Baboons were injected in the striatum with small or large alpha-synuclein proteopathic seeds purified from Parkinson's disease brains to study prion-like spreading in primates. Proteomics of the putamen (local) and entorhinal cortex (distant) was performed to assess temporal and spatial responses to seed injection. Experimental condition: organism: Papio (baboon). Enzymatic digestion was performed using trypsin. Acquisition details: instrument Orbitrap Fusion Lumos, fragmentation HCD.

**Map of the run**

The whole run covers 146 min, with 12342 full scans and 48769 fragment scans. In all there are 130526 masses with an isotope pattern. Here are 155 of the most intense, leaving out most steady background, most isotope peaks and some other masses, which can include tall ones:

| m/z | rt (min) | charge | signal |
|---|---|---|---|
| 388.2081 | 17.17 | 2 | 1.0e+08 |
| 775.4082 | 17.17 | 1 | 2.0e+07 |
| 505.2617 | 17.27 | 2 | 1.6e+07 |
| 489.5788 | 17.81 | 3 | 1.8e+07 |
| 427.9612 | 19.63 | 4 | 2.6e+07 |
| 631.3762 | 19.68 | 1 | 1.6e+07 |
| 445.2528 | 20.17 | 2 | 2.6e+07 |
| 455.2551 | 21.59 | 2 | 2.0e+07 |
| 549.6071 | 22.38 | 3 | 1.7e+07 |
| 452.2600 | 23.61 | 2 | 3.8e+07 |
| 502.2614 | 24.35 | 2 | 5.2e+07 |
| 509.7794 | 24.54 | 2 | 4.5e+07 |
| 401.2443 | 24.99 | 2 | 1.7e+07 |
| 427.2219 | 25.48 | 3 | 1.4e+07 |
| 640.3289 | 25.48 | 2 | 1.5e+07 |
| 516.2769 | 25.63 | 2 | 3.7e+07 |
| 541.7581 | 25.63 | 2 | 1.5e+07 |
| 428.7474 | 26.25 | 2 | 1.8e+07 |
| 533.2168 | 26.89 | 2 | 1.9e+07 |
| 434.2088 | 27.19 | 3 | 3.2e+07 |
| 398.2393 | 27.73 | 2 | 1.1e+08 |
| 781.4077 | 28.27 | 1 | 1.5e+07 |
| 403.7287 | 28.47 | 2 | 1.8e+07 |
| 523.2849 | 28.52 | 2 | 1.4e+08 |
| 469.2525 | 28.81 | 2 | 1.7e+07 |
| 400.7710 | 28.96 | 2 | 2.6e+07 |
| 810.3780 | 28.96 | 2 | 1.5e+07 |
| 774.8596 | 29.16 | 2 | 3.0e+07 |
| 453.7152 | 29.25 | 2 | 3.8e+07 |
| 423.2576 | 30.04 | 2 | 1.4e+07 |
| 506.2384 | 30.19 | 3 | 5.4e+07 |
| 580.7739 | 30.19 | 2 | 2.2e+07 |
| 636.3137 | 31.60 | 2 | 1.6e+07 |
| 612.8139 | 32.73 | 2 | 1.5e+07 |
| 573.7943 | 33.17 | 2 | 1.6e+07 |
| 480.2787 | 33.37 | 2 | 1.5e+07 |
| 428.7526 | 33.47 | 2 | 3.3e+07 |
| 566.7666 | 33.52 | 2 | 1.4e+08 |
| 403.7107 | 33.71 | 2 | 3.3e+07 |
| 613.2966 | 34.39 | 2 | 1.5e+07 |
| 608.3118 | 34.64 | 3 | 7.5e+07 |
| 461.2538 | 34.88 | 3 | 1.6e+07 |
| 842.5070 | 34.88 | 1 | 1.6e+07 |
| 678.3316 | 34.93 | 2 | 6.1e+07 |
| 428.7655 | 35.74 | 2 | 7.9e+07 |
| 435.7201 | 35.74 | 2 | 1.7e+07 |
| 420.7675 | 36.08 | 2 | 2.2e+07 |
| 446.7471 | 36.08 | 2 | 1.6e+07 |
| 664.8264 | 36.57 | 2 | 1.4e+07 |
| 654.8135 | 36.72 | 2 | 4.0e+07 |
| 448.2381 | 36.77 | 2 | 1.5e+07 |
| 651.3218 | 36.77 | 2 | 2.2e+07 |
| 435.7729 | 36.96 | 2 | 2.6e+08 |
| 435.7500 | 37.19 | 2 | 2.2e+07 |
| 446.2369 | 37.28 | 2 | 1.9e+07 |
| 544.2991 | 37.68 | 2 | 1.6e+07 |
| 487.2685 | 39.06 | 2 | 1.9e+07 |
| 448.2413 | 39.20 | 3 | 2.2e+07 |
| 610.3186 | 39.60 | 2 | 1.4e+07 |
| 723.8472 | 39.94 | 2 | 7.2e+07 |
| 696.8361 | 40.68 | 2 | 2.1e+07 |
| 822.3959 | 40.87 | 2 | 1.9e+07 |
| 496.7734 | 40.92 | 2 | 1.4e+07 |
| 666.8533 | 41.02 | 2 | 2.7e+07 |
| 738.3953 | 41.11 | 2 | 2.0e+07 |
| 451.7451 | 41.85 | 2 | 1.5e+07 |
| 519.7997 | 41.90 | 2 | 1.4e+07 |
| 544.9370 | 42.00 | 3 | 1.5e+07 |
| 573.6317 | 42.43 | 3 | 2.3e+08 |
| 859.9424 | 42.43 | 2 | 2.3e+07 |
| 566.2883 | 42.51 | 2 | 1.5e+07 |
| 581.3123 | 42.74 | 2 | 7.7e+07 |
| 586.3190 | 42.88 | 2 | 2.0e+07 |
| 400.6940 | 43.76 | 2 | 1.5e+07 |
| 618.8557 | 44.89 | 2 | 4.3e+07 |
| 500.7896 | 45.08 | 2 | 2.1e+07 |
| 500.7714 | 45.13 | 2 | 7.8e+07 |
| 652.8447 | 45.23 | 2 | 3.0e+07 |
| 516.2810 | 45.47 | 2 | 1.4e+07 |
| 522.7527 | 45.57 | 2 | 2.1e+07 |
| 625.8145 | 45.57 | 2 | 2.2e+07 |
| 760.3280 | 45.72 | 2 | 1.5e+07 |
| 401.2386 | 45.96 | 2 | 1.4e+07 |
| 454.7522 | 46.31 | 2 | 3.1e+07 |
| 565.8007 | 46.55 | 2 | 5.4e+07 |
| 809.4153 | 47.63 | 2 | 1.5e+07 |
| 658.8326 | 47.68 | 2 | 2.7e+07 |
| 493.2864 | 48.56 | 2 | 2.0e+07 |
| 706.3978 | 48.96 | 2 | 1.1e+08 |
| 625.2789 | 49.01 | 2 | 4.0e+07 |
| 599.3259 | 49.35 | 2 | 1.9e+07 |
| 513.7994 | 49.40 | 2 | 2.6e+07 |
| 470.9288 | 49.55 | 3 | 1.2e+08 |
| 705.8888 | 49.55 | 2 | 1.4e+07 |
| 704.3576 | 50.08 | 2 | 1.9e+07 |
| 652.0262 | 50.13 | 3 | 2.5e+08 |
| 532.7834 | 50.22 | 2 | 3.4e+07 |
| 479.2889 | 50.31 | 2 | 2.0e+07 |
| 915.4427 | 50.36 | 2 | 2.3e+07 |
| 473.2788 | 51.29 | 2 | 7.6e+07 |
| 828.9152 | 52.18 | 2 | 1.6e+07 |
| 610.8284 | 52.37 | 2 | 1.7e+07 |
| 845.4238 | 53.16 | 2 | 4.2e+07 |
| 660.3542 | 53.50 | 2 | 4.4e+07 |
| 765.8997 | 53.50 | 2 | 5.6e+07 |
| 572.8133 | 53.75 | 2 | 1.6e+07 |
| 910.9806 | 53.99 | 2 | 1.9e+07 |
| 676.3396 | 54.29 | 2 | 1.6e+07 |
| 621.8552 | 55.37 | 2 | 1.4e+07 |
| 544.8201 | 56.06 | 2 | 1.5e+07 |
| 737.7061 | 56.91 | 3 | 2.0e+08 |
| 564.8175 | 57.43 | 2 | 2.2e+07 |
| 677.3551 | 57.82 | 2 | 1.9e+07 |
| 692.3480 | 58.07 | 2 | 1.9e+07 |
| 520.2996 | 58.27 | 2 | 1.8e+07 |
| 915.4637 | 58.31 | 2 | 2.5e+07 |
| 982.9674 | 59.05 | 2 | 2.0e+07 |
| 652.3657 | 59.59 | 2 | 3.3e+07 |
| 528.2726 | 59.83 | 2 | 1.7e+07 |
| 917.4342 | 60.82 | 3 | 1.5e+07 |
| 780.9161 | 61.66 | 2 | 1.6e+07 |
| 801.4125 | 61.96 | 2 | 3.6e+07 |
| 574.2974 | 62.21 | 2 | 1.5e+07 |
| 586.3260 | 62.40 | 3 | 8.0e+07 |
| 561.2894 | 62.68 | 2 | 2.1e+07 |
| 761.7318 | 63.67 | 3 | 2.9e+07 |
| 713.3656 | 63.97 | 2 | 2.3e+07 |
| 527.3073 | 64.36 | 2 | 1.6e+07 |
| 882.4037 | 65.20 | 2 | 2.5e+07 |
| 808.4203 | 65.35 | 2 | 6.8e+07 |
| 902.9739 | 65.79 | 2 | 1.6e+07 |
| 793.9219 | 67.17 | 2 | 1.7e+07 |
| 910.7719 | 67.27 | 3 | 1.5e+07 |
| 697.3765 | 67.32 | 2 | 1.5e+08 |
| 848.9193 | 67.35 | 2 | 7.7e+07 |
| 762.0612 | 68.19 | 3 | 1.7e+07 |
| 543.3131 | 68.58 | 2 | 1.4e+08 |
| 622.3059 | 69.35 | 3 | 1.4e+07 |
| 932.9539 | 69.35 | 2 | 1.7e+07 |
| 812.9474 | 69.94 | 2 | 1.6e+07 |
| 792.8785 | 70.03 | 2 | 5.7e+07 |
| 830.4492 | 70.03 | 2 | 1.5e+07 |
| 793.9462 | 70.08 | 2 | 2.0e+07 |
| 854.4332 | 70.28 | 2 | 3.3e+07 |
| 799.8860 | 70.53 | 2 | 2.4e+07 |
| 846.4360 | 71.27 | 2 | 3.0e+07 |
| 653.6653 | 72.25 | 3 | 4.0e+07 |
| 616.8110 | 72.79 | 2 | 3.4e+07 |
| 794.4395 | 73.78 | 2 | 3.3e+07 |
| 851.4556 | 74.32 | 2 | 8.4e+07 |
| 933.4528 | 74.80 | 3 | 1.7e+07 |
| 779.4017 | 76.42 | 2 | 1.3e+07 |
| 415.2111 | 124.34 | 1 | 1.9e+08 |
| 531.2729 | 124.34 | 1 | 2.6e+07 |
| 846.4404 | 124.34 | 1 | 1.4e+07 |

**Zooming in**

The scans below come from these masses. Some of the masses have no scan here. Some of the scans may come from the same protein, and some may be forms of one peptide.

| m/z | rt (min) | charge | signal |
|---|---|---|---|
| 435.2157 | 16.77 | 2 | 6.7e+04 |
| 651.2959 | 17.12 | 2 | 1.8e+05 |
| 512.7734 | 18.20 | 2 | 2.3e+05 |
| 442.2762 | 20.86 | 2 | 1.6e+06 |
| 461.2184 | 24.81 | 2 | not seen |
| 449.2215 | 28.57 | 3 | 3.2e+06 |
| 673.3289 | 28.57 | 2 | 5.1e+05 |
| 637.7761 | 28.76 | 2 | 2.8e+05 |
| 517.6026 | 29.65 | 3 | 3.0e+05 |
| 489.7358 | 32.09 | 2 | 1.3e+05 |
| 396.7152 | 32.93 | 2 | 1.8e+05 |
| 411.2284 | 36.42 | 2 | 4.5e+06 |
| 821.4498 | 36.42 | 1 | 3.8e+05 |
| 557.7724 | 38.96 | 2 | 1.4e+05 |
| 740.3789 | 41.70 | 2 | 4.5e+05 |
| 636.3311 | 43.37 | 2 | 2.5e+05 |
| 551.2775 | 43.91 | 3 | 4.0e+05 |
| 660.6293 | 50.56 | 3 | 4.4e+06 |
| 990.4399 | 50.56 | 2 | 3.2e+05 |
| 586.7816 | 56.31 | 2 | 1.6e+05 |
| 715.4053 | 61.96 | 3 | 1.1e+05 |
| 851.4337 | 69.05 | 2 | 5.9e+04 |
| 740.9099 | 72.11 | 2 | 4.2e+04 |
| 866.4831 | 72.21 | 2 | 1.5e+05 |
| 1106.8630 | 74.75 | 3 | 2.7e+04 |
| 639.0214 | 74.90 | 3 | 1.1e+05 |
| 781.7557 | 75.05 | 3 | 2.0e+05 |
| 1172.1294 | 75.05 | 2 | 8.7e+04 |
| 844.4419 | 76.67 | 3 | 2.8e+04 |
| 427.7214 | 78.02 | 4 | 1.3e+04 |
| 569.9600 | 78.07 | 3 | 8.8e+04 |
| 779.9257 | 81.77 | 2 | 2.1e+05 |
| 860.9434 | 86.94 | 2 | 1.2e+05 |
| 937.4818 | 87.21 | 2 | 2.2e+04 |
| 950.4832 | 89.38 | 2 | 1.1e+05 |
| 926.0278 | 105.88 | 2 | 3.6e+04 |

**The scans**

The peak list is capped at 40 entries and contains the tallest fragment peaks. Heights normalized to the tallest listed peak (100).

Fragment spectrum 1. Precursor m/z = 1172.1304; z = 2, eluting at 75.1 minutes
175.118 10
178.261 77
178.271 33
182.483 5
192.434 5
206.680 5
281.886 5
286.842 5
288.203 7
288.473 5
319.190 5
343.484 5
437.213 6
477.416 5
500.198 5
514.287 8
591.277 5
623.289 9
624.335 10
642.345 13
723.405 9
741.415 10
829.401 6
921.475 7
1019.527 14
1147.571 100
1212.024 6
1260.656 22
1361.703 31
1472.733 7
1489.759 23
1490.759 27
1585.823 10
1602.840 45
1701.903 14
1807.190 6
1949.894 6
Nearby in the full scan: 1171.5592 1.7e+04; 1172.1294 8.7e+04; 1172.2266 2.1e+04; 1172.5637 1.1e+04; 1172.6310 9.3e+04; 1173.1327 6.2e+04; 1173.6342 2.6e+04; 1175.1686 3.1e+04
Fragment ions: 175.118 [y1 +R] | 288.203 [y2 +L] | 921.475 [y7] | 1147.571 [y9 +PE] | 1260.656 [y10 +L] | 1361.703 [y11 +T] | 1489.759 [y12 +Q] | 1602.840 [y13 +L] | 1701.903 [y14 +V] | 514.287 [b5] | 642.345 [b6 +Q] | 741.415 [b7 +V] | 1472.733 [y12-NH3] | 1585.823 [y13-NH3] | 624.335 [b6-H2O] | 723.405 [b7-H2O] | 1490.759 [y12 iso1]
Call: VAETLQVLQTLPEENYQVLR (very high)
Protein: Rho GTPase activating protein 1 (ARHGAP1, A0A096MXU4, Papio anubis)

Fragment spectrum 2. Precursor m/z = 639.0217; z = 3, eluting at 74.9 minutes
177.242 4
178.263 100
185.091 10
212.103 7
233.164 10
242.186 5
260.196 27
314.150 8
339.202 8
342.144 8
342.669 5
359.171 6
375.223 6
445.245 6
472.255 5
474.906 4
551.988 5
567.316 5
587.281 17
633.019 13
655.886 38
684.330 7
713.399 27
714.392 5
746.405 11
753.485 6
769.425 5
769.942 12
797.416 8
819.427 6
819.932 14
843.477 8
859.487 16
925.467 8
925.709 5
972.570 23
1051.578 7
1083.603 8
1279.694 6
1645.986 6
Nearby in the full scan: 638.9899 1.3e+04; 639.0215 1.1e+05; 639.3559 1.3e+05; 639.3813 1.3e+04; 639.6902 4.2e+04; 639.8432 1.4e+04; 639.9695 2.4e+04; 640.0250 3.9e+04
Fragment ions: 260.196 [y2 +LK] | 375.223 [y3 +D] | 746.405 [y6 +QDK] | 859.487 [y7 +L] | 972.570 [y8 +L] | 655.886 [y11++ +PLQ] | 713.399 [y12++ +D] | 769.942 [y13++ +I] | 843.477 [y14++ +F] | 242.186 [y2-H2O] | 1083.603 [y9-NH3] | 212.103 [b2-H2O] | 359.171 [b3-H2O] | 472.255 [b4-H2O] | 587.281 [b5-H2O] | 684.330 [b6-H2O] | 797.416 [b7-H2O] | 925.467 [b8-H2O] | 1279.694 [b11-H2O] | 819.427 [b14-H2O++] | 633.019 [p-H2O+++] | 339.202 [internal PLQ]
Call: QTFIDPLQLLQDKDLK (very high)
Protein: SH3 domain containing GRB2 like 3, endophilin A3 (SH3GL3, A0A2I3N7A0, Papio anubis)

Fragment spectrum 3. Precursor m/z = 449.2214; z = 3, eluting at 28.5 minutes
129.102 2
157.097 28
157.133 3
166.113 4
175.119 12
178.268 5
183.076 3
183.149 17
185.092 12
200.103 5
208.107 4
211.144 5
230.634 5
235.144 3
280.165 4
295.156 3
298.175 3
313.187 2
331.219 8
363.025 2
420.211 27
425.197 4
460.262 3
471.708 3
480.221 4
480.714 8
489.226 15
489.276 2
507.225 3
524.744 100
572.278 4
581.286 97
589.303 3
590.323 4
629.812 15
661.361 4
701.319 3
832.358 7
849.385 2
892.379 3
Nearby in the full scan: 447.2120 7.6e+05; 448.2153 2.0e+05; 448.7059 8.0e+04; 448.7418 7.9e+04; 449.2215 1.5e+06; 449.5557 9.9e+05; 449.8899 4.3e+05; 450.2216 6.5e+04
Fragment ions: 175.119 [y1 +R] | 331.219 [y2 +R] | 166.113 [y2++] | 460.262 [y3 +E] | 230.634 [y3++] | 589.303 [y4 +E] | 295.156 [y4++] | 849.385 [y6 +ME] | 425.197 [y6++] | 489.226 [y7++ +Q] | 524.744 [y8++ +A] | 581.286 [y9++ +L] | 629.812 [y10++ +P] | 420.211 [y10+++] | 185.092 [b2 +SP] | 298.175 [b3 +L] | 572.278 [y4-NH3] | 701.319 [y5-NH3] | 832.358 [y6-NH3] | 480.221 [y7-H2O++] | 480.714 [y7-NH3++] | 280.165 [b3-H2O] | 157.097 [a2] | 183.149 [internal PL-CO] | 200.103 [internal AQ] | 211.144 [internal PL] | 313.187 [internal LAQ]
Call: SPLAQMEEERR (very high)
Protein: Septin (SEPTIN7, A0A2I3LIJ2, Papio anubis)

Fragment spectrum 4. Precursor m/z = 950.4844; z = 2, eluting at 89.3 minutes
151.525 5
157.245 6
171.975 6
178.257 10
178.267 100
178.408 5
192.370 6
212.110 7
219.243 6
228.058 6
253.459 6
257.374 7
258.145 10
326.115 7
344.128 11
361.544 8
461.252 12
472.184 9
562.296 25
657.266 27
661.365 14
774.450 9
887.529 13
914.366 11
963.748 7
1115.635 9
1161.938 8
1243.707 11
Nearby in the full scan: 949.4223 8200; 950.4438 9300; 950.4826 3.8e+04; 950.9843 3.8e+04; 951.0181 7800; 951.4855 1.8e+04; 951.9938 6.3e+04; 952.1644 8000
Fragment ions: 461.252 [y3 +WQK] | 562.296 [y4 +T] | 661.365 [y5 +V] | 774.450 [y6 +I] | 887.529 [y7 +L] | 1115.635 [y9 +EV] | 1243.707 [y10 +Q] | 344.128 [b3 +C[Pyro-carbamidomethyl]SL] | 472.184 [b4 +Q] | 657.266 [b6 +NA] | 914.366 [b8 +QE] | 258.145 [y2-NH3] | 326.115 [b3-H2O]
Call: C[Pyro-carbamidomethyl]SLQNAQEVLIVTWQK (moderate)
Protein: OX-2 membrane glycoprotein (CD200, A0A2I3LGN1, Papio anubis), if the peptide is right

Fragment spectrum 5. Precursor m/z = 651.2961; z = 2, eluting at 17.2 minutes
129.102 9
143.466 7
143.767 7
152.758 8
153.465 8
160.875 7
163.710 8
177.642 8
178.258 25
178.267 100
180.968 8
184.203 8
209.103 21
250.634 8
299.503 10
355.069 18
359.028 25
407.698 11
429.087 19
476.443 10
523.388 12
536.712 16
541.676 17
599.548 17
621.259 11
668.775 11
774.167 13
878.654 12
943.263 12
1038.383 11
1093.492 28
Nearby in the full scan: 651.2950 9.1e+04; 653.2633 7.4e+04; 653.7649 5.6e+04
Fragment ions: 1093.492 [y8] | 209.103 [b2 +AH]
Call: AHEEFQQQER (low)
Protein: RAS protein activator like 1 (RASAL1, A0A096NEB0, Papio anubis), if the peptide is right

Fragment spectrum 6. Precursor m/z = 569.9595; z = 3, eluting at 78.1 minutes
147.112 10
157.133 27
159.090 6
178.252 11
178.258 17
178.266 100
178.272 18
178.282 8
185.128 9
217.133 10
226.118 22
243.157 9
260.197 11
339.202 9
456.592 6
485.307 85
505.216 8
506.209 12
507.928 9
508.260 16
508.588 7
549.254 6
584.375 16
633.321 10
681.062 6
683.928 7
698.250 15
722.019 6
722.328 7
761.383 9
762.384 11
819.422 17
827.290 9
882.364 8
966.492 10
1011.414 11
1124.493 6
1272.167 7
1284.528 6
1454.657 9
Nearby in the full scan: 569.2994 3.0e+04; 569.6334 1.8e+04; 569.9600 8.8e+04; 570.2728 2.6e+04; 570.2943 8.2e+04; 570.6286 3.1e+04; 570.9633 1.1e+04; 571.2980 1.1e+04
Fragment ions: 147.112 [y1 +K] | 260.197 [y2 +I] | 485.307 [y4 +PQ] | 243.157 [y4++] | 584.375 [y5 +V] | 508.588 [y12+++] | 185.128 [b2 +AL] | 882.364 [b7] | 1011.414 [b8 +E] | 1124.493 [b9 +I] | 157.133 [a2] | 339.202 [internal PQI] | 698.250 [internal PFWNE[Cation:Al]] | 827.290 [internal PFWNE[Cation:Al]E] | 159.090 [imm W]
Call: ALPFWNEEIVPQIK plus an aluminium ion in place of three protons (+23.958 Da), site not determined (high)
Protein: Phosphoglycerate mutase (PGAM1, A0A096P603, Papio anubis)

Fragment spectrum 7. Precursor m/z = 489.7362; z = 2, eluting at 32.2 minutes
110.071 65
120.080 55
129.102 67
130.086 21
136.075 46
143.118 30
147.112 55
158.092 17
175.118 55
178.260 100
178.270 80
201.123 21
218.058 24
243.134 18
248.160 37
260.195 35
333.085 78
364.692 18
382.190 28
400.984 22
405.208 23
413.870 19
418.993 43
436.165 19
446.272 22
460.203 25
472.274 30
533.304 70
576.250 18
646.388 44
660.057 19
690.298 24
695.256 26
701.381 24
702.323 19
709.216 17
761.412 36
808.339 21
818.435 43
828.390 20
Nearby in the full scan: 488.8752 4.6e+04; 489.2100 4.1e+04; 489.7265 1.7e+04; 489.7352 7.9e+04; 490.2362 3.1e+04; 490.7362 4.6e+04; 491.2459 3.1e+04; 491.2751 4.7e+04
Fragment ions: 175.118 [y1 +R] | 446.272 [y4 +SAL] | 533.304 [y5 +S] | 646.388 [y6 +I] | 761.412 [y7 +D] | 818.435 [y8 +G] | 218.058 [b2 +C[Carbamidomethyl]G] | 333.085 [b3 +D] | 158.092 [y1-NH3]
Call: C[Carbamidomethyl]GDISSALR (very high)
Protein: Ribonuclease inhibitor (RNH1, A0A096N7M0, Papio anubis)

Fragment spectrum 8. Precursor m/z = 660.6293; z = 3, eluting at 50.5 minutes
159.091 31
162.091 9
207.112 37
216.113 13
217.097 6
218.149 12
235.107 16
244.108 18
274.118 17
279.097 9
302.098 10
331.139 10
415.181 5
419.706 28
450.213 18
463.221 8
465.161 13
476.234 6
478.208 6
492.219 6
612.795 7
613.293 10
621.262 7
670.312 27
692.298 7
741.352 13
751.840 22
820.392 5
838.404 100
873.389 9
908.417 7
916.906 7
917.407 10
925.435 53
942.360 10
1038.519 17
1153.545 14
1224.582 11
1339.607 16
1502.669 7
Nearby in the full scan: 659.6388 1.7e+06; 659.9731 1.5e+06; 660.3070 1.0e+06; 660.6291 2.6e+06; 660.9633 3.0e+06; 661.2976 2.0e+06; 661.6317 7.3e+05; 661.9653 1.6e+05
Fragment ions: 218.149 [y2 +AK] | 476.234 [y4 +EE] | 613.293 [y5 +H] | 670.312 [y6 +G] | 741.352 [y7 +A] | 838.404 [y8 +P] | 419.706 [y8++] | 925.435 [y9 +S] | 463.221 [y9++] | 1038.519 [y10 +L] | 1153.545 [y11 +D] | 1224.582 [y12 +A] | 612.795 [y12++] | 1339.607 [y13 +D] | 1502.669 [y14 +Y] | 751.840 [y14++] | 873.389 [y16++ +GW] | 916.906 [y17++ +S] | 235.107 [b2 +FS] | 478.208 [b4 +GW] | 942.360 [b8] | 820.392 [y8-H2O] | 908.417 [y9-NH3] | 217.097 [b2-H2O] | 274.118 [b3-H2O] | 207.112 [a2] | 450.213 [a4] | 216.113 [internal GW-CO] | 244.108 [internal GW] | 279.097 [internal YD] | 302.098 [internal DAD] | 331.139 [internal SGW] | 415.181 [internal DADL] | 465.161 [internal YDAD] | 492.219 [internal PAGHE] | 621.262 [internal PAGHEE] | 159.091 [imm W] | 917.407 [y17++ iso1]
Call: FSGWYDADLSPAGHEEAK (very high)
Protein: Phosphoglycerate mutase (PGAM1, A0A096P603, Papio anubis)

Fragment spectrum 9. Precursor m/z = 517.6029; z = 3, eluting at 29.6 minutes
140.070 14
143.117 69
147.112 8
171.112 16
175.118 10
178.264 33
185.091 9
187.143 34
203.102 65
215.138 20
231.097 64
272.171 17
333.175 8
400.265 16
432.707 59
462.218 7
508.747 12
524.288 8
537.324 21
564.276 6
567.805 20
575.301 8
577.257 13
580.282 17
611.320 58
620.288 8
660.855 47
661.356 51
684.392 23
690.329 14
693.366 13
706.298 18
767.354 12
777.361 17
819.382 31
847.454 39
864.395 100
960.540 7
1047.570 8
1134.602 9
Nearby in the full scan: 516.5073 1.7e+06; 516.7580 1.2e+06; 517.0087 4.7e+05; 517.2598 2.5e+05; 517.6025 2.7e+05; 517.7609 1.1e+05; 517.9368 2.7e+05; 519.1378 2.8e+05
Fragment ions: 175.118 [y1 +R] | 272.171 [y2 +P] | 400.265 [y3 +K] | 537.324 [y4 +H] | 684.392 [y5 +F] | 847.454 [y6 +Y] | 960.540 [y7 +I] | 1047.570 [y8 +S] | 524.288 [y8++] | 1134.602 [y9 +S] | 567.805 [y9++] | 611.320 [y10++ +S] | 660.855 [y11++ +V] | 231.097 [b2 +TE] | 203.102 [a2] | 661.356 [y11++ iso1]
Call: TEVSSSIYFHKPR (very high)
Protein: G protein-coupled receptor 37 like 1 (GPR37L1, A0A096MSR1, Papio anubis)

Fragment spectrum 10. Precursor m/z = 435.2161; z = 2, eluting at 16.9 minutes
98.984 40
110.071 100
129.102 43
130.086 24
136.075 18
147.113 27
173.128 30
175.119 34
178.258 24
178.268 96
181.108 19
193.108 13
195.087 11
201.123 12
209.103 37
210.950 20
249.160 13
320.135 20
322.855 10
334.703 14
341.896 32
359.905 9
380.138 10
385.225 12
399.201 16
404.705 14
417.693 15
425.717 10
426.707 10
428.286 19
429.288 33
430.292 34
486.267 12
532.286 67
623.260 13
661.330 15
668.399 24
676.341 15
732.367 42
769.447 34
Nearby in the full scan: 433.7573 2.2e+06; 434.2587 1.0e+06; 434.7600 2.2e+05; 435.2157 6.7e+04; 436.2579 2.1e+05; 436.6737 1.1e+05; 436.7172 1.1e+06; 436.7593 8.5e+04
Fragment ions: 175.119 [y1 +R] | 532.286 [y4 +PPY] | 661.330 [y5 +E] | 732.367 [y6 +A] | 209.103 [b2 +HA] | 320.135 [b3-H2O] | 181.108 [a2] | 426.707 [p-NH3++] | 110.071 [imm H] | 136.075 [imm Y]
Call: HAEPPYR (very high)
Protein: Protein piccolo (PCLO, A0A8I5NH78, Papio anubis)

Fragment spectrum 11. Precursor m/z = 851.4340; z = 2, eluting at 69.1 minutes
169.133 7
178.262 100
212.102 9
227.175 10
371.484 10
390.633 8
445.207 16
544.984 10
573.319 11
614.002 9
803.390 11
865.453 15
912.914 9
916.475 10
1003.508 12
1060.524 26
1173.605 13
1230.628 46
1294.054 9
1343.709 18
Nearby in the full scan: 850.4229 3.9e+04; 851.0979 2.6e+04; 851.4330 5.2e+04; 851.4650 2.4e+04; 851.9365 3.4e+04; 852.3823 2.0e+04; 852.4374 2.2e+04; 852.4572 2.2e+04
Fragment ions: 803.390 [y7] | 916.475 [y8 +L] | 1003.508 [y9 +S] | 1060.524 [y10 +G] | 1173.605 [y11 +L] | 1230.628 [y12 +G] | 1343.709 [y13 +L]
Call: ESAALGLGSLLEEEGAR (high)
Protein: Tankyrase 1 binding protein 1 (TNKS1BP1, A0A096N4Z2, Papio anubis)

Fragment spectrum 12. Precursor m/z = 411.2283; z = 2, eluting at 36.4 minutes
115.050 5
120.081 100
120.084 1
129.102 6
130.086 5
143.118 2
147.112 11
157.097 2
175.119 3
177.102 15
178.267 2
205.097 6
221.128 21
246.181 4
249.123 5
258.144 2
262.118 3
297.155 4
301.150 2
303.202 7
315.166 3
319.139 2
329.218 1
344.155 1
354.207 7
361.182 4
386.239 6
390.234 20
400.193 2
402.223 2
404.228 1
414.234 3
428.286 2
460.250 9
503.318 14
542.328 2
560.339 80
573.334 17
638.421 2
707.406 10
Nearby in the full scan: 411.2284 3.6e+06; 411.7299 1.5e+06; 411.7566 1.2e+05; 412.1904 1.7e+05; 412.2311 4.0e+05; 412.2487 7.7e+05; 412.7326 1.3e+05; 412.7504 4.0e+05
Fragment ions: 147.112 [y1 +K] | 246.181 [y2 +V] | 303.202 [y3 +G] | 390.234 [y4 +S] | 503.318 [y5 +L] | 560.339 [y6 +G] | 707.406 [y7 +F] | 354.207 [y7++] | 115.050 [b2 +GG] | 262.118 [b3 +F] | 319.139 [b4 +G] | 129.102 [y1-H2O] | 130.086 [y1-NH3] | 542.328 [y6-H2O] | 402.223 [p-H2O++] | 157.097 [internal GV] | 177.102 [internal GF-CO] | 205.097 [internal GF] | 258.144 [internal GLS] | 315.166 [internal GLSG] | 120.081 [imm F]
Call: GGFGLSGVK (very high)
Protein: Cytochrome b-c1 complex subunit 2, mitochondrial (UQCRC2, A0A096NHA5, Papio anubis)

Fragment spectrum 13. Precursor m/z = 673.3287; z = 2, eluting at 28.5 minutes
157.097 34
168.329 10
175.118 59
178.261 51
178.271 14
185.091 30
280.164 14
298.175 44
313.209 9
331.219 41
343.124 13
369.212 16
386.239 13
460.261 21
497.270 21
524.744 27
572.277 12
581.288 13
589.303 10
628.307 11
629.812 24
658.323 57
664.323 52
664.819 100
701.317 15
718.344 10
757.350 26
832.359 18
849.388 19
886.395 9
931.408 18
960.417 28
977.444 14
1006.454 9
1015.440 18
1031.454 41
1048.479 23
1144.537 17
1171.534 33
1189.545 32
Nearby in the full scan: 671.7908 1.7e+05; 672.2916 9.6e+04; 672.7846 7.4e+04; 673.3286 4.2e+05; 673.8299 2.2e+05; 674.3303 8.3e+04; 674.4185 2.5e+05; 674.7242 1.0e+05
The same neutral mass as scan 3, at another charge and at about the same time. The peaks in common include that scan's y1, y2, y3, y4, y6, y8++, y9++ and y10++.
Fragment ions: 175.118 [y1 +R] | 331.219 [y2 +R] | 460.261 [y3 +E] | 589.303 [y4 +E] | 718.344 [y5 +E] | 849.388 [y6 +M] | 977.444 [y7 +Q] | 1048.479 [y8 +A] | 524.744 [y8++] | 581.288 [y9++ +L] | 629.812 [y10++ +P] | 185.091 [b2 +SP] | 298.175 [b3 +L] | 369.212 [b4 +A] | 497.270 [b5 +Q] | 628.307 [b6 +M] | 757.350 [b7 +E] | 886.395 [b8 +E] | 1015.440 [b9 +E] | 1171.534 [b10 +R] | 313.209 [y2-H2O] | 572.277 [y4-NH3] | 701.317 [y5-NH3] | 832.359 [y6-NH3] | 960.417 [y7-NH3] | 1031.454 [y8-NH3] | 1144.537 [y9-NH3] | 280.164 [b3-H2O] | 157.097 [a2] | 664.323 [p-H2O++] | 664.819 [p-NH3++]
Call: SPLAQMEEERR (very high)
Protein: Septin (SEPTIN7, A0A2I3LIJ2, Papio anubis)

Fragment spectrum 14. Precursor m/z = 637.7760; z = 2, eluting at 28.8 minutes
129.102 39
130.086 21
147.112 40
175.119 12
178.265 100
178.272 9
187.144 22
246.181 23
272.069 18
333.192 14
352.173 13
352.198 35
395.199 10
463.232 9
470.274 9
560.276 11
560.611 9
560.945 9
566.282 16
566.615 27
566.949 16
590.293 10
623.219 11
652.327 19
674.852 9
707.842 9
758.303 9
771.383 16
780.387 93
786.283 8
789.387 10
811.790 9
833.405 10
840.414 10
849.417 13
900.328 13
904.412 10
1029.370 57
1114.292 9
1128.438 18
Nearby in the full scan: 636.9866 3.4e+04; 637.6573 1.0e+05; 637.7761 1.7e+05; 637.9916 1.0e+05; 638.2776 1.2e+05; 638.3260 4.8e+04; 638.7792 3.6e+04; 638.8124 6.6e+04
Fragment ions: 147.112 [y1 +K] | 246.181 [y2 +V] | 652.327 [y5 +YNE] | 789.387 [y6 +H] | 395.199 [y6++] | 904.412 [y7 +D] | 272.069 [b2 +[Gln->pyro-Glu]-QC[Carbamidomethyl]] | 623.219 [b5 +VDH] | 786.283 [b6 +Y] | 900.328 [b7 +N] | 1029.370 [b8 +E] | 1128.438 [b9 +V] | 129.102 [y1-H2O] | 130.086 [y1-NH3] | 771.383 [y6-H2O]
Call: [Gln->pyro-Glu]-QC[Carbamidomethyl]VDHYNEVK (very high)
Protein: NADH dehydrogenase [ubiquinone] 1 alpha subcomplex subunit 10, mitochondrial (NDUFA10, A0A096NPA4, Papio anubis)

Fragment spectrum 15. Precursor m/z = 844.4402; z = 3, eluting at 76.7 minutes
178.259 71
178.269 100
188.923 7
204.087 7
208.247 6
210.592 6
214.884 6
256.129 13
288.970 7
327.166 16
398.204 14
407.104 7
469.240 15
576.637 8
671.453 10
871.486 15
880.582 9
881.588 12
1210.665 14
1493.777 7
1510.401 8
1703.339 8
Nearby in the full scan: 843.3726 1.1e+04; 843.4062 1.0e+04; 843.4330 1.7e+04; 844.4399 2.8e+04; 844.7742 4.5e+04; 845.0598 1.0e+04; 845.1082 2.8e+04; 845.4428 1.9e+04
Fragment ions: 871.486 [y9] | 1210.665 [y12 +PEL] | 256.129 [b3 +[Acetyl]-AAA] | 327.166 [b4 +A] | 398.204 [b5 +A] | 469.240 [b6 +A]
Call: [Acetyl]-AAAAAAAVGGQQPSQPELPASGLALDK (low)
Protein: E3 ubiquitin-protein ligase (UBR3, A0A096NZF9, Papio anubis), if the peptide is right

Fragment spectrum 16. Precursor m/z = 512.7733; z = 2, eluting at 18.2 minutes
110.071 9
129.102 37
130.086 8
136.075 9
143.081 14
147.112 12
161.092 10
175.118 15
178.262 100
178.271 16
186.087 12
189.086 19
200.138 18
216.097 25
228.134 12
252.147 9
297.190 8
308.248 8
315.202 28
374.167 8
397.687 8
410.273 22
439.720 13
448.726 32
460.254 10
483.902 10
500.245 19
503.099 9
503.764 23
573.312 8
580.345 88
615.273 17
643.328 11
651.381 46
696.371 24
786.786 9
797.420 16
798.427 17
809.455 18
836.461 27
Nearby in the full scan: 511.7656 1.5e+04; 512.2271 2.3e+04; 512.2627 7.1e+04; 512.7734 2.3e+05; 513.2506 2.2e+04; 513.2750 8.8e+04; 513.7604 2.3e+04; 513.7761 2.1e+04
Fragment ions: 147.112 [y1 +K] | 315.202 [y3 +PA] | 580.345 [y6 +PPA] | 651.381 [y7 +A] | 836.461 [y9 +GQ] | 189.086 [b2 +ST] | 374.167 [b4 +GQ] | 129.102 [y1-H2O] | 130.086 [y1-NH3] | 200.138 [y2-H2O] | 297.190 [y3-H2O] | 460.254 [y10-H2O++] | 161.092 [a2] | 503.764 [p-H2O++]
Call: STGQAPPAPAK (very high)
Protein: Protein piccolo (PCLO, A0A8I5NH78, Papio anubis)

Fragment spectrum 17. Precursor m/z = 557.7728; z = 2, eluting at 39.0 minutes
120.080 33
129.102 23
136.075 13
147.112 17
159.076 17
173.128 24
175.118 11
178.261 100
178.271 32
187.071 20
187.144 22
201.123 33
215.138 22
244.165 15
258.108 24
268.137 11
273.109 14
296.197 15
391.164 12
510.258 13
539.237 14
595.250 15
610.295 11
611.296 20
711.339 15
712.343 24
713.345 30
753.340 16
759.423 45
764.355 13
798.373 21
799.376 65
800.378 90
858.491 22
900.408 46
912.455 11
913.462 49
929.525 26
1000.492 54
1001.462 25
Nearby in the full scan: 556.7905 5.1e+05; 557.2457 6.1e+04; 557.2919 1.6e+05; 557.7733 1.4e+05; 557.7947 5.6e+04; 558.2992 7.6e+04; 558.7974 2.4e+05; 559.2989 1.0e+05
Fragment ions: 147.112 [y1 +K] | 510.258 [y4 +EAY] | 753.340 [y6 +NE] | 900.408 [y7 +F] | 1001.462 [y8 +T] | 215.138 [b2 +LT] | 129.102 [y1-H2O] | 187.144 [a2] | 120.080 [imm F] | 136.075 [imm Y]
Call: LTFNEEAYK (very high)
Protein: Protein HTATIP2 (HTATIP2, A0A096MKP7, Papio anubis)

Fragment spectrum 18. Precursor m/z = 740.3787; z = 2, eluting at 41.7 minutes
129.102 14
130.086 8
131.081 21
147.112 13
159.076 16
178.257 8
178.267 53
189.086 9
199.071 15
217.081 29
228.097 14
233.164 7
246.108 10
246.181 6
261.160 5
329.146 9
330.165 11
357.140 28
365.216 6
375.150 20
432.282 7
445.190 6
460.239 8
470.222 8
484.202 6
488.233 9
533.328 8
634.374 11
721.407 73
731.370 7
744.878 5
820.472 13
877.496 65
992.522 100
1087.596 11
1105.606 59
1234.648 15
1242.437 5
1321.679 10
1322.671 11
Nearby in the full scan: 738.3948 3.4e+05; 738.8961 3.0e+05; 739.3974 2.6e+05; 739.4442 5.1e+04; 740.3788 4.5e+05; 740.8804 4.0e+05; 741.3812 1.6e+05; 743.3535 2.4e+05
Fragment ions: 147.112 [y1 +K] | 246.181 [y2 +V] | 432.282 [y4 +SV] | 533.328 [y5 +T] | 634.374 [y6 +T] | 721.407 [y7 +S] | 820.472 [y8 +V] | 877.496 [y9 +G] | 992.522 [y10 +N[Deamidated]] | 1105.606 [y11 +L] | 1234.648 [y12 +E] | 1321.679 [y13 +S] | 159.076 [b2 +SA] | 246.108 [b3 +S] | 375.150 [b4 +E] | 488.233 [b5 +L] | 129.102 [y1-H2O] | 130.086 [y1-NH3] | 1087.596 [y11-H2O] | 228.097 [b3-H2O] | 357.140 [b4-H2O] | 470.222 [b5-H2O] | 131.081 [a2] | 460.239 [a5] | 731.370 [p-H2O++] | 189.086 [internal ST] | 199.071 [internal SE-H2O] | 217.081 [internal SE] | 330.165 [internal SEL] | 445.190 [internal SELN[Deamidated]]
Call: SASELN[Deamidated]GVSTTSVVK (very high)
Protein: SH3 domain containing GRB2 like 3, endophilin A3 (SH3GL3, A0A2I3N7A0, Papio anubis)

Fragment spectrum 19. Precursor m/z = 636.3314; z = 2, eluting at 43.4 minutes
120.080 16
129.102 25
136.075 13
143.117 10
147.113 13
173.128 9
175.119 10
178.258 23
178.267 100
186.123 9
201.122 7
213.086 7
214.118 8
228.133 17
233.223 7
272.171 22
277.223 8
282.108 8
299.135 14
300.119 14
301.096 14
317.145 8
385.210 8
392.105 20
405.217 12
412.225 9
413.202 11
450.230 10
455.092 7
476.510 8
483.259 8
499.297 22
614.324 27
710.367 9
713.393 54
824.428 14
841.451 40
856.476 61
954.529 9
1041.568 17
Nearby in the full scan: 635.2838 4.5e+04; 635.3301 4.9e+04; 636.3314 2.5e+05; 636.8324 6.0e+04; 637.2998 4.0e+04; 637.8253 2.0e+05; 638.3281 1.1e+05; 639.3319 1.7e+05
Fragment ions: 175.119 [y1 +R] | 272.171 [y2 +P] | 499.297 [y4 +NL] | 614.324 [y5 +D] | 713.393 [y6 +V] | 841.451 [y7 +Q] | 954.529 [y8 +L] | 1041.568 [y9 +S] | 824.428 [y7-NH3] | 412.225 [y7-H2O++] | 213.086 [b2-H2O] | 300.119 [b3-H2O] | 413.202 [b4-H2O]
Call: ETSLQVDNLPR (very high)
Protein: Contactin associated protein family member 5 (CNTNAP5, A0A8I5NNJ3, Papio anubis)

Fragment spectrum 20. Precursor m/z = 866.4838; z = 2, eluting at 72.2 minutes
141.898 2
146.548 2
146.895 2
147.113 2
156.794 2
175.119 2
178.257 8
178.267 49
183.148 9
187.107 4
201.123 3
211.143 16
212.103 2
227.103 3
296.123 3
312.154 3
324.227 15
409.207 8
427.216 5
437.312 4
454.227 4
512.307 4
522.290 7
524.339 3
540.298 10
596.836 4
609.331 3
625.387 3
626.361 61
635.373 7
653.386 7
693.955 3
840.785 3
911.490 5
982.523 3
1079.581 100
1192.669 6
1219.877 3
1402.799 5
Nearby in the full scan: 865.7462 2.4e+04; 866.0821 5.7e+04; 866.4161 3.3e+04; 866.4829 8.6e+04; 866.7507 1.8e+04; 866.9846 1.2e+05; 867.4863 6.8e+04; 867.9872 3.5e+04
Fragment ions: 175.119 [y1 +R] | 626.361 [y6] | 911.490 [y9 +GLD] | 982.523 [y10 +A] | 1079.581 [y11 +P] | 1192.669 [y12 +L] | 596.836 [y12++] | 1402.799 [y14 +PL] | 201.123 [b2 +LS] | 427.216 [b4 +EP] | 540.298 [b5 +L] | 653.386 [b6 +L] | 609.331 [y6-NH3] | 312.154 [b3-H2O] | 409.207 [b4-H2O] | 522.290 [b5-H2O] | 635.373 [b6-H2O] | 512.307 [a5] | 625.387 [a6] | 183.148 [internal PL-CO] | 211.143 [internal PL] | 227.103 [internal EP] | 324.227 [internal PLL] | 454.227 [internal PAGLD]
Call: LSEPLLPAGLDPGSPLR (very high)
Protein: Protein tweety homolog (TTYH1, A0A0A0MUZ9, Papio anubis)

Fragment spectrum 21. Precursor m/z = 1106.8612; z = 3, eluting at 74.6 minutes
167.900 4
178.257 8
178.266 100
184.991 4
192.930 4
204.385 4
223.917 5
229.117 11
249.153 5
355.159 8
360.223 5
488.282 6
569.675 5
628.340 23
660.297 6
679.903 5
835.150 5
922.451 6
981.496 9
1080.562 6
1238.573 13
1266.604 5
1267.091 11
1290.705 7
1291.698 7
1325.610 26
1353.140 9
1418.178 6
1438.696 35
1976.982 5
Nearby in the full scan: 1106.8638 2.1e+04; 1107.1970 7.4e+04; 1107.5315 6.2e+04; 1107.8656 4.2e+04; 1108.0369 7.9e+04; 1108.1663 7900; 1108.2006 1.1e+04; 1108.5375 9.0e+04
Fragment ions: 360.223 [y4] | 488.282 [y6 +GA] | 981.496 [y10] | 1080.562 [y11 +V] | 1290.705 [y13 +PL] | 1266.604 [y24++] | 229.117 [b2 +LD] | 355.159 [b4-H2O] | 1325.610 [b25-H2O++] | 1291.698 [y13 iso1]
Call: LDGSLETANEILDSASHDC[Carbamidomethyl]PLVTQTYGAAAAK (low)
Protein: WD repeat domain phosphoinositide-interacting protein 2 (A0A8I5NJM6, Papio anubis), if the peptide is right

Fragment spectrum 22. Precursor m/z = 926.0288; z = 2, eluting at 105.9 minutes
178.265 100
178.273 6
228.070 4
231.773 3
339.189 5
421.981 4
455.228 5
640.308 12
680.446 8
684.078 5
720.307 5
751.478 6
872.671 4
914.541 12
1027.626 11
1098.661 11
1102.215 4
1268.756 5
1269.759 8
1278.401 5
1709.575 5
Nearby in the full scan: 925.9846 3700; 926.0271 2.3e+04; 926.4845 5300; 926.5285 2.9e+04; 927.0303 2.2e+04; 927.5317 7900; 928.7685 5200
Fragment ions: 680.446 [y6] | 751.478 [y7 +A] | 914.541 [y8 +Y] | 1027.626 [y9 +L] | 1098.661 [y10 +A] | 1268.756 [y12 +GL] | 455.228 [b4] | 640.308 [b6 +QG]
Call: [Gln->pyro-Glu]-QPFVQGLALYAPVVLPR (very high)
Protein: Angiotensinogen (AGT, A0A096N678, Papio anubis)

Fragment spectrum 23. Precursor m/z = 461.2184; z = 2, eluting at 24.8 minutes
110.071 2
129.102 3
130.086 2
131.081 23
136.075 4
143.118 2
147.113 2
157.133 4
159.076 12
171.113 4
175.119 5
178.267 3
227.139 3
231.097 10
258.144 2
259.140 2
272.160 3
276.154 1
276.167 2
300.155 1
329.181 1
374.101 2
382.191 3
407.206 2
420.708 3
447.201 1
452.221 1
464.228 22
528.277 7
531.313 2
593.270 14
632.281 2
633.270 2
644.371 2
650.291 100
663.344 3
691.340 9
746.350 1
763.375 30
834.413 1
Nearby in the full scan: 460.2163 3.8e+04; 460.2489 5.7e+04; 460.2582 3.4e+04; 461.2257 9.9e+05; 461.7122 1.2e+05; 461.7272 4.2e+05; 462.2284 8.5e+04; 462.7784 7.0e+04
Fragment ions: 147.113 [y1 +K] | 276.154 [y2 +E] | 171.113 [b2 +LG] | 272.160 [b3 +T] | 329.181 [b4 +G] | 129.102 [y1-H2O] | 130.086 [y1-NH3] | 258.144 [y2-H2O] | 143.118 [a2] | 131.081 [internal GT-CO] | 159.076 [internal GT]
Call: LGTGAN[Deamidated]MEK (low)
Protein: HECT domain E3 ubiquitin protein ligase 4 (HECTD4, A0A096MW82, Papio anubis), if the peptide is right

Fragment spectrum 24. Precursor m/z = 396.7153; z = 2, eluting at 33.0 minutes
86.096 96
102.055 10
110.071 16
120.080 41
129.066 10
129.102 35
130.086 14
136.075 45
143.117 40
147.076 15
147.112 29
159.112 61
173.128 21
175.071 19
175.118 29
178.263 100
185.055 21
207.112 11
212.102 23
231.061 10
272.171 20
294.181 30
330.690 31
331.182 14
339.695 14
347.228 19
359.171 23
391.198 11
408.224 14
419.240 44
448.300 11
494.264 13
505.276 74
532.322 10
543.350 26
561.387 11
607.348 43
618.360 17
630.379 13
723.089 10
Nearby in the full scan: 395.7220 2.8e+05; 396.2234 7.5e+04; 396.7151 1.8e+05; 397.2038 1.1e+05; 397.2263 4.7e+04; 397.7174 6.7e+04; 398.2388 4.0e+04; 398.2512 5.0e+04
Fragment ions: 147.112 [y1 +K] | 294.181 [y2 +F] | 408.224 [y3 +N] | 505.276 [y4 +P] | 618.360 [y5 +L] | 175.071 [b2 +SS] | 129.102 [y1-H2O] | 130.086 [y1-NH3] | 391.198 [y3-NH3] | 147.076 [a2] | 359.171 [internal PNF] | 86.096 [imm L/I] | 120.080 [imm F]
Call: SSLPNFK (very high)
Protein: Sorting nexin (BB_m010_jsm99441f, A9L946, Papio anubis)

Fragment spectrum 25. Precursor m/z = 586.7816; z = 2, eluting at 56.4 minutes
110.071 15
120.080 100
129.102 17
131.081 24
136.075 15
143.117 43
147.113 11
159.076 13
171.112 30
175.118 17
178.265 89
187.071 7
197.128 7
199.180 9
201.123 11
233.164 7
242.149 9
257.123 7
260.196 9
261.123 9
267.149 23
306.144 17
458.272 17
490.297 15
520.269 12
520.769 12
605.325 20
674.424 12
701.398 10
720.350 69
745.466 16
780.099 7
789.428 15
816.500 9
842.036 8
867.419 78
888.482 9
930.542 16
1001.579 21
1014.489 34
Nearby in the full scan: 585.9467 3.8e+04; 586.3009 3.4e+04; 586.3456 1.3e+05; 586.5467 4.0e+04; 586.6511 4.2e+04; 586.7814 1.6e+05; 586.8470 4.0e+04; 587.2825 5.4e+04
Fragment ions: 175.118 [y1 +R] | 490.297 [y4 +LTT] | 605.325 [y5 +D] | 720.350 [y6 +D] | 867.419 [y7 +F] | 1014.489 [y8 +F] | 159.076 [b2 +SA] | 306.144 [b3 +F] | 131.081 [a2] | 120.080 [imm F]
Call: SAFFDDLTTR (very high)
Protein: Protein piccolo (PCLO, A0A8I5NH78, Papio anubis)

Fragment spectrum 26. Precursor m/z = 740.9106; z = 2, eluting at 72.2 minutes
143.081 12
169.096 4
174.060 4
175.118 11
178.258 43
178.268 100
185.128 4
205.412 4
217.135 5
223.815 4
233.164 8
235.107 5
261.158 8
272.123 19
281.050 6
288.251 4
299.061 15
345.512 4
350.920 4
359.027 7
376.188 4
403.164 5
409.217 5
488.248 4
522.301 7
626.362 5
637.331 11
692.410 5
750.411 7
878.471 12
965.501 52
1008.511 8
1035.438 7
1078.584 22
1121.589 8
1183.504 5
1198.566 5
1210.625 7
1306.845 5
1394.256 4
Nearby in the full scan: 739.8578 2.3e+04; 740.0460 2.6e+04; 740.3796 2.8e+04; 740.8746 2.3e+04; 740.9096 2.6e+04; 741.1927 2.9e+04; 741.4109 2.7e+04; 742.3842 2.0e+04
Fragment ions: 175.118 [y1 +R] | 409.217 [y3 +FS] | 522.301 [y4 +L] | 637.331 [y5 +D] | 750.411 [y6 +L] | 878.471 [y7 +Q] | 965.501 [y8 +S] | 1078.584 [y9 +L] | 143.081 [b2 +AA] | 376.188 [internal DLF]
Call: AAKMLSQLDLFSR isolated at M+1 (high)
Protein: a variant or close relative of Immunoglobulin binding protein 1 (A0A096MT76, Papio anubis)

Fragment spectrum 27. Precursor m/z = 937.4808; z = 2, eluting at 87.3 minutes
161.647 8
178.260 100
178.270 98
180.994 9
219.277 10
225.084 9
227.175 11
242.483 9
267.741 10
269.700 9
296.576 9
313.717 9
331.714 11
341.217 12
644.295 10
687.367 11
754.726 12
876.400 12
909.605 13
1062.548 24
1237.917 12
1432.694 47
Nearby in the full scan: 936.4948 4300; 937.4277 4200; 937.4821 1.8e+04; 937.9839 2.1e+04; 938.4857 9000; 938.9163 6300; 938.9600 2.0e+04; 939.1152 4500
Fragment ions: 1062.548 [y8] | 1432.694 [y12] | 227.175 [b2 +LL] | 341.217 [b3 +N]
Call: LLNTPDGTPFTWWIGR (high)
Protein: Contactin associated protein family member 5 (CNTNAP5, A0A8I5NNJ3, Papio anubis)

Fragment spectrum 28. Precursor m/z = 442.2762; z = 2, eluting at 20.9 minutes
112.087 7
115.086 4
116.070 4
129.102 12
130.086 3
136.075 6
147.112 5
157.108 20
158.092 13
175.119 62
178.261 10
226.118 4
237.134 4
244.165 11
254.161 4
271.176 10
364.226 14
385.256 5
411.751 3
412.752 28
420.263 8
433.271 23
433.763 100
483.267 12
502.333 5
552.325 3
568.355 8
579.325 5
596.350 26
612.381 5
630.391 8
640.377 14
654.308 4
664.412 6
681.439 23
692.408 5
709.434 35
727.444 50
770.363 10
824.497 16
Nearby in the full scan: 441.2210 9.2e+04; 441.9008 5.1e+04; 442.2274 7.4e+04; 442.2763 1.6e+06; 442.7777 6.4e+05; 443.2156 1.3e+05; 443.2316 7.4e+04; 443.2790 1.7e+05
Fragment ions: 175.119 [y1 +R] | 502.333 [y4 +TLL] | 630.391 [y5 +Q] | 727.444 [y6 +P] | 364.226 [y6++] | 254.161 [b2 +RP] | 483.267 [b4 +QT] | 596.350 [b5 +L] | 709.434 [b6 +L] | 157.108 [y1-H2O] | 158.092 [y1-NH3] | 271.176 [y2-NH3] | 612.381 [y5-H2O] | 237.134 [b2-NH3] | 579.325 [b5-NH3] | 692.408 [b6-NH3] | 568.355 [a5] | 681.439 [a6] | 433.271 [p-H2O++] | 433.763 [p-NH3++] | 226.118 [internal PQ] | 112.087 [imm R-NH3]
Call: RPQTLLR (very high)
Protein: Synaptogyrin (A0A2I3NI89, Papio anubis)

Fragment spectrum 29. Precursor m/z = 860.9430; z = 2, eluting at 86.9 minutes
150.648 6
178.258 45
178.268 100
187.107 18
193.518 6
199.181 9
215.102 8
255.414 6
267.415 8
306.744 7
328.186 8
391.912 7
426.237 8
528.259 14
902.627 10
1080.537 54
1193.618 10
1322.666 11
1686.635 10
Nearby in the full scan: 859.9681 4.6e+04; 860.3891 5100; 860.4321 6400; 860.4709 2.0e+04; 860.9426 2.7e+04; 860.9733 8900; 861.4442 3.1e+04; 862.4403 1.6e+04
Fragment ions: 1080.537 [y9] | 1322.666 [y11 +EI] | 215.102 [b2 +DV] | 328.186 [b3 +L] | 528.259 [b5 +AE] | 187.107 [a2]
Call: DVLAEIPDQLVSYMK (high)
Protein: Copine-5 (CPNE5, A0A096NHT0, Papio anubis)

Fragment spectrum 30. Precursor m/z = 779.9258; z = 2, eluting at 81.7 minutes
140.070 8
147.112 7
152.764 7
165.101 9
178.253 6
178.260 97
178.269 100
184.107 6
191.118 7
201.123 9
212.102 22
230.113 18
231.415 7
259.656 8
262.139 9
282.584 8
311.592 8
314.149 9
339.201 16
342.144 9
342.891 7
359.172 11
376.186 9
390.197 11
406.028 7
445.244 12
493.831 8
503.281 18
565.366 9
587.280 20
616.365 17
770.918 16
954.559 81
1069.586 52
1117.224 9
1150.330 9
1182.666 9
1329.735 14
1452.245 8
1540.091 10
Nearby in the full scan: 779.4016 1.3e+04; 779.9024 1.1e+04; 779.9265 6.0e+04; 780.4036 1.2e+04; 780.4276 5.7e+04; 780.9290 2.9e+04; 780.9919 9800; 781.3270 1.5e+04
Relative to scan 2, this peptide measures about 356.21 Da lighter. Moved by the same mass: that scan's y6 to 390.197 (y3 here), y7 to 503.281 (y4 here), y8 to 616.365 (y5 here).
Fragment ions: 147.112 [y1 +K] | 262.139 [y2 +D] | 390.197 [y3 +Q] | 503.281 [y4 +L] | 616.365 [y5 +L] | 954.559 [y8 +PLQ] | 1069.586 [y9 +D] | 1182.666 [y10 +I] | 1329.735 [y11 +F] | 230.113 [b2 +QT] | 212.102 [b2-H2O] | 359.172 [b3-H2O] | 587.280 [b5-H2O] | 770.918 [p-H2O++] | 339.201 [internal PLQ] | 376.186 [internal FID] | 565.366 [internal PLQLL]
Call: QTFIDPLQLLQDK (very high)
Protein: SH3 domain containing GRB2 like 3, endophilin A3 (SH3GL3, A0A2I3N7A0, Papio anubis)

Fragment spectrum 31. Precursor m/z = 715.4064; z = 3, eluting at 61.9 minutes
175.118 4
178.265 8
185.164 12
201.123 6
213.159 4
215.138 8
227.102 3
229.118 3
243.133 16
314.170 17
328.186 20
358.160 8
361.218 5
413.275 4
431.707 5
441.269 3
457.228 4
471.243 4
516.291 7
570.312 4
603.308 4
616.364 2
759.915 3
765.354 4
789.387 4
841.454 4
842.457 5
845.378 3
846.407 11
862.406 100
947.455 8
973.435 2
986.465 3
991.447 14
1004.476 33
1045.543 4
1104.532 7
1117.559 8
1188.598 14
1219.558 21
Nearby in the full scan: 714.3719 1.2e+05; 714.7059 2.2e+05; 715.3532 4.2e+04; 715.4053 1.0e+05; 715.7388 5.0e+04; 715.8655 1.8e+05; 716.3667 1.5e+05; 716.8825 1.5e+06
Fragment ions: 759.915 [y16++] | 201.123 [b2 +VT]
Call: VTGAALIPPPGGTSLKPLGQAAQ (low)
Protein: NADH dehydrogenase [ubiquinone] 1 alpha subcomplex assembly factor 3 (NDUFAF3, A0A096NQQ1, Papio anubis), if the peptide is right
Probable co-eluting peptide: LEALGTGWEELGR, 2+, precursor 715.87. Ions: 175.118 [y1] | 243.133 [b2] | 314.170 [b3] | 603.308 [y5] | 789.387 [y6] | 846.407 [y7] | 947.455 [y8] | 1004.476 [y9] | 1117.559 [y10] | 1188.598 [y11]

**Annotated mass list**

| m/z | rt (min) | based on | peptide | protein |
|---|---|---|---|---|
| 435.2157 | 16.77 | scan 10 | HAEPPYR | PCLO |
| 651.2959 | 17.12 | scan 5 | AHEEFQQQER (uncertain) | RASAL1, if the peptide is right |
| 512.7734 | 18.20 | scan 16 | STGQAPPAPAK | PCLO |
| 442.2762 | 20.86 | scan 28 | RPQTLLR | Synaptogyrin (A0A2I3NI89) |
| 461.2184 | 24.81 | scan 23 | LGTGAN[Deamidated]MEK (uncertain) | HECTD4, if the peptide is right |
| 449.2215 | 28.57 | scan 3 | SPLAQMEEERR | SEPTIN7 |
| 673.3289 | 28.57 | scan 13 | SPLAQMEEERR | SEPTIN7 |
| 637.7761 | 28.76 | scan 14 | [Gln->pyro-Glu]-QC[Carbamidomethyl]VDHYNEVK | NDUFA10 |
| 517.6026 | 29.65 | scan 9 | TEVSSSIYFHKPR | GPR37L1 |
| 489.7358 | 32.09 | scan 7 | C[Carbamidomethyl]GDISSALR | RNH1 |
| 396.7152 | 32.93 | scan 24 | SSLPNFK | Sorting nexin (A9L946) |
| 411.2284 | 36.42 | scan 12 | GGFGLSGVK | UQCRC2 |
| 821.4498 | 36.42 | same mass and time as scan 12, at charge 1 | GGFGLSGVK | UQCRC2 |
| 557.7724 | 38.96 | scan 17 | LTFNEEAYK | HTATIP2 |
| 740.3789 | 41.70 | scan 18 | SASELN[Deamidated]GVSTTSVVK | SH3GL3 |
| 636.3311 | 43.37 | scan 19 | ETSLQVDNLPR | CNTNAP5 |
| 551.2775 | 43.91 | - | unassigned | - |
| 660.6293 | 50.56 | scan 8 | FSGWYDADLSPAGHEEAK | PGAM1 |
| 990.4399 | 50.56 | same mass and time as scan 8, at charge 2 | FSGWYDADLSPAGHEEAK | PGAM1 |
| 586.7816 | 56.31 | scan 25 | SAFFDDLTTR | PCLO |
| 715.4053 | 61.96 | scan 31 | VTGAALIPPPGGTSLKPLGQAAQ (uncertain) | NDUFAF3, if the peptide is right |
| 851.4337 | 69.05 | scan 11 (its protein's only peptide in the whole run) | ESAALGLGSLLEEEGAR | TNKS1BP1 (rests on one peptide) |
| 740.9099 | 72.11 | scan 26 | AAKMLSQLDLFSR isolated at M+1 | a variant or close relative of Immunoglobulin binding protein 1 (A0A096MT76) |
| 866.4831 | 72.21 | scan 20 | LSEPLLPAGLDPGSPLR | TTYH1 |
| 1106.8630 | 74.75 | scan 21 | LDGSLETANEILDSASHDC[Carbamidomethyl]PLVTQTYGAAAAK (uncertain) | WD repeat domain phosphoinositide-interacting protein 2 (A0A8I5NJM6), if the peptide is right |
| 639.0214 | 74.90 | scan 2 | QTFIDPLQLLQDKDLK | SH3GL3 |
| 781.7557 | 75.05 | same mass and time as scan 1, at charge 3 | VAETLQVLQTLPEENYQVLR | ARHGAP1 |
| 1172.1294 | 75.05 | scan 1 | VAETLQVLQTLPEENYQVLR | ARHGAP1 |
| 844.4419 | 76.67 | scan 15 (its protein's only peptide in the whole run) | [Acetyl]-AAAAAAAVGGQQPSQPELPASGLALDK (uncertain) | UBR3, if the peptide is right (rests on one peptide) |
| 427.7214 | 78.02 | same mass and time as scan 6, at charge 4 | ALPFWNEEIVPQIK plus an aluminium ion in place of three protons (+23.958 Da), site not determined | PGAM1 |
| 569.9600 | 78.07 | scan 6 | ALPFWNEEIVPQIK with an aluminium ion in place of three protons (+23.958 Da); the site is not settled | PGAM1 |
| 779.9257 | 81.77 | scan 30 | QTFIDPLQLLQDK | SH3GL3 |
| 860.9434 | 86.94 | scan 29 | DVLAEIPDQLVSYMK | CPNE5 |
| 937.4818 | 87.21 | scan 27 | LLNTPDGTPFTWWIGR | CNTNAP5 |
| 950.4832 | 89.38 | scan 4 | C[Pyro-carbamidomethyl]SLQNAQEVLIVTWQK (uncertain) | CD200, if the peptide is right |
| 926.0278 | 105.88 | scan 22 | [Gln->pyro-Glu]-QPFVQGLALYAPVVLPR | AGT |

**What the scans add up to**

- Scans 2, 18 and 30: 3 peptides of SH3 domain containing GRB2 like 3, endophilin A3 (SH3GL3, A0A2I3N7A0, Papio anubis). These scans cover residues 137-152 and 263-277 of its 347 residues.
- Scans 6 and 8: 2 peptides of Phosphoglycerate mutase (PGAM1, A0A096P603, Papio anubis). These scans cover residues 22-39 and 163-176 of its 254 residues.
- Scans 10, 16 and 25: 3 peptides of Protein piccolo (PCLO, A0A8I5NH78, Papio anubis). These scans cover residues 950-960, 1465-1474 and 2798-2804 of its 5171 residues.
- Scans 19 and 27: 2 peptides of Contactin associated protein family member 5 (CNTNAP5, A0A8I5NNJ3, Papio anubis). These scans cover residues 535-550 and 733-743 of its 1092 residues.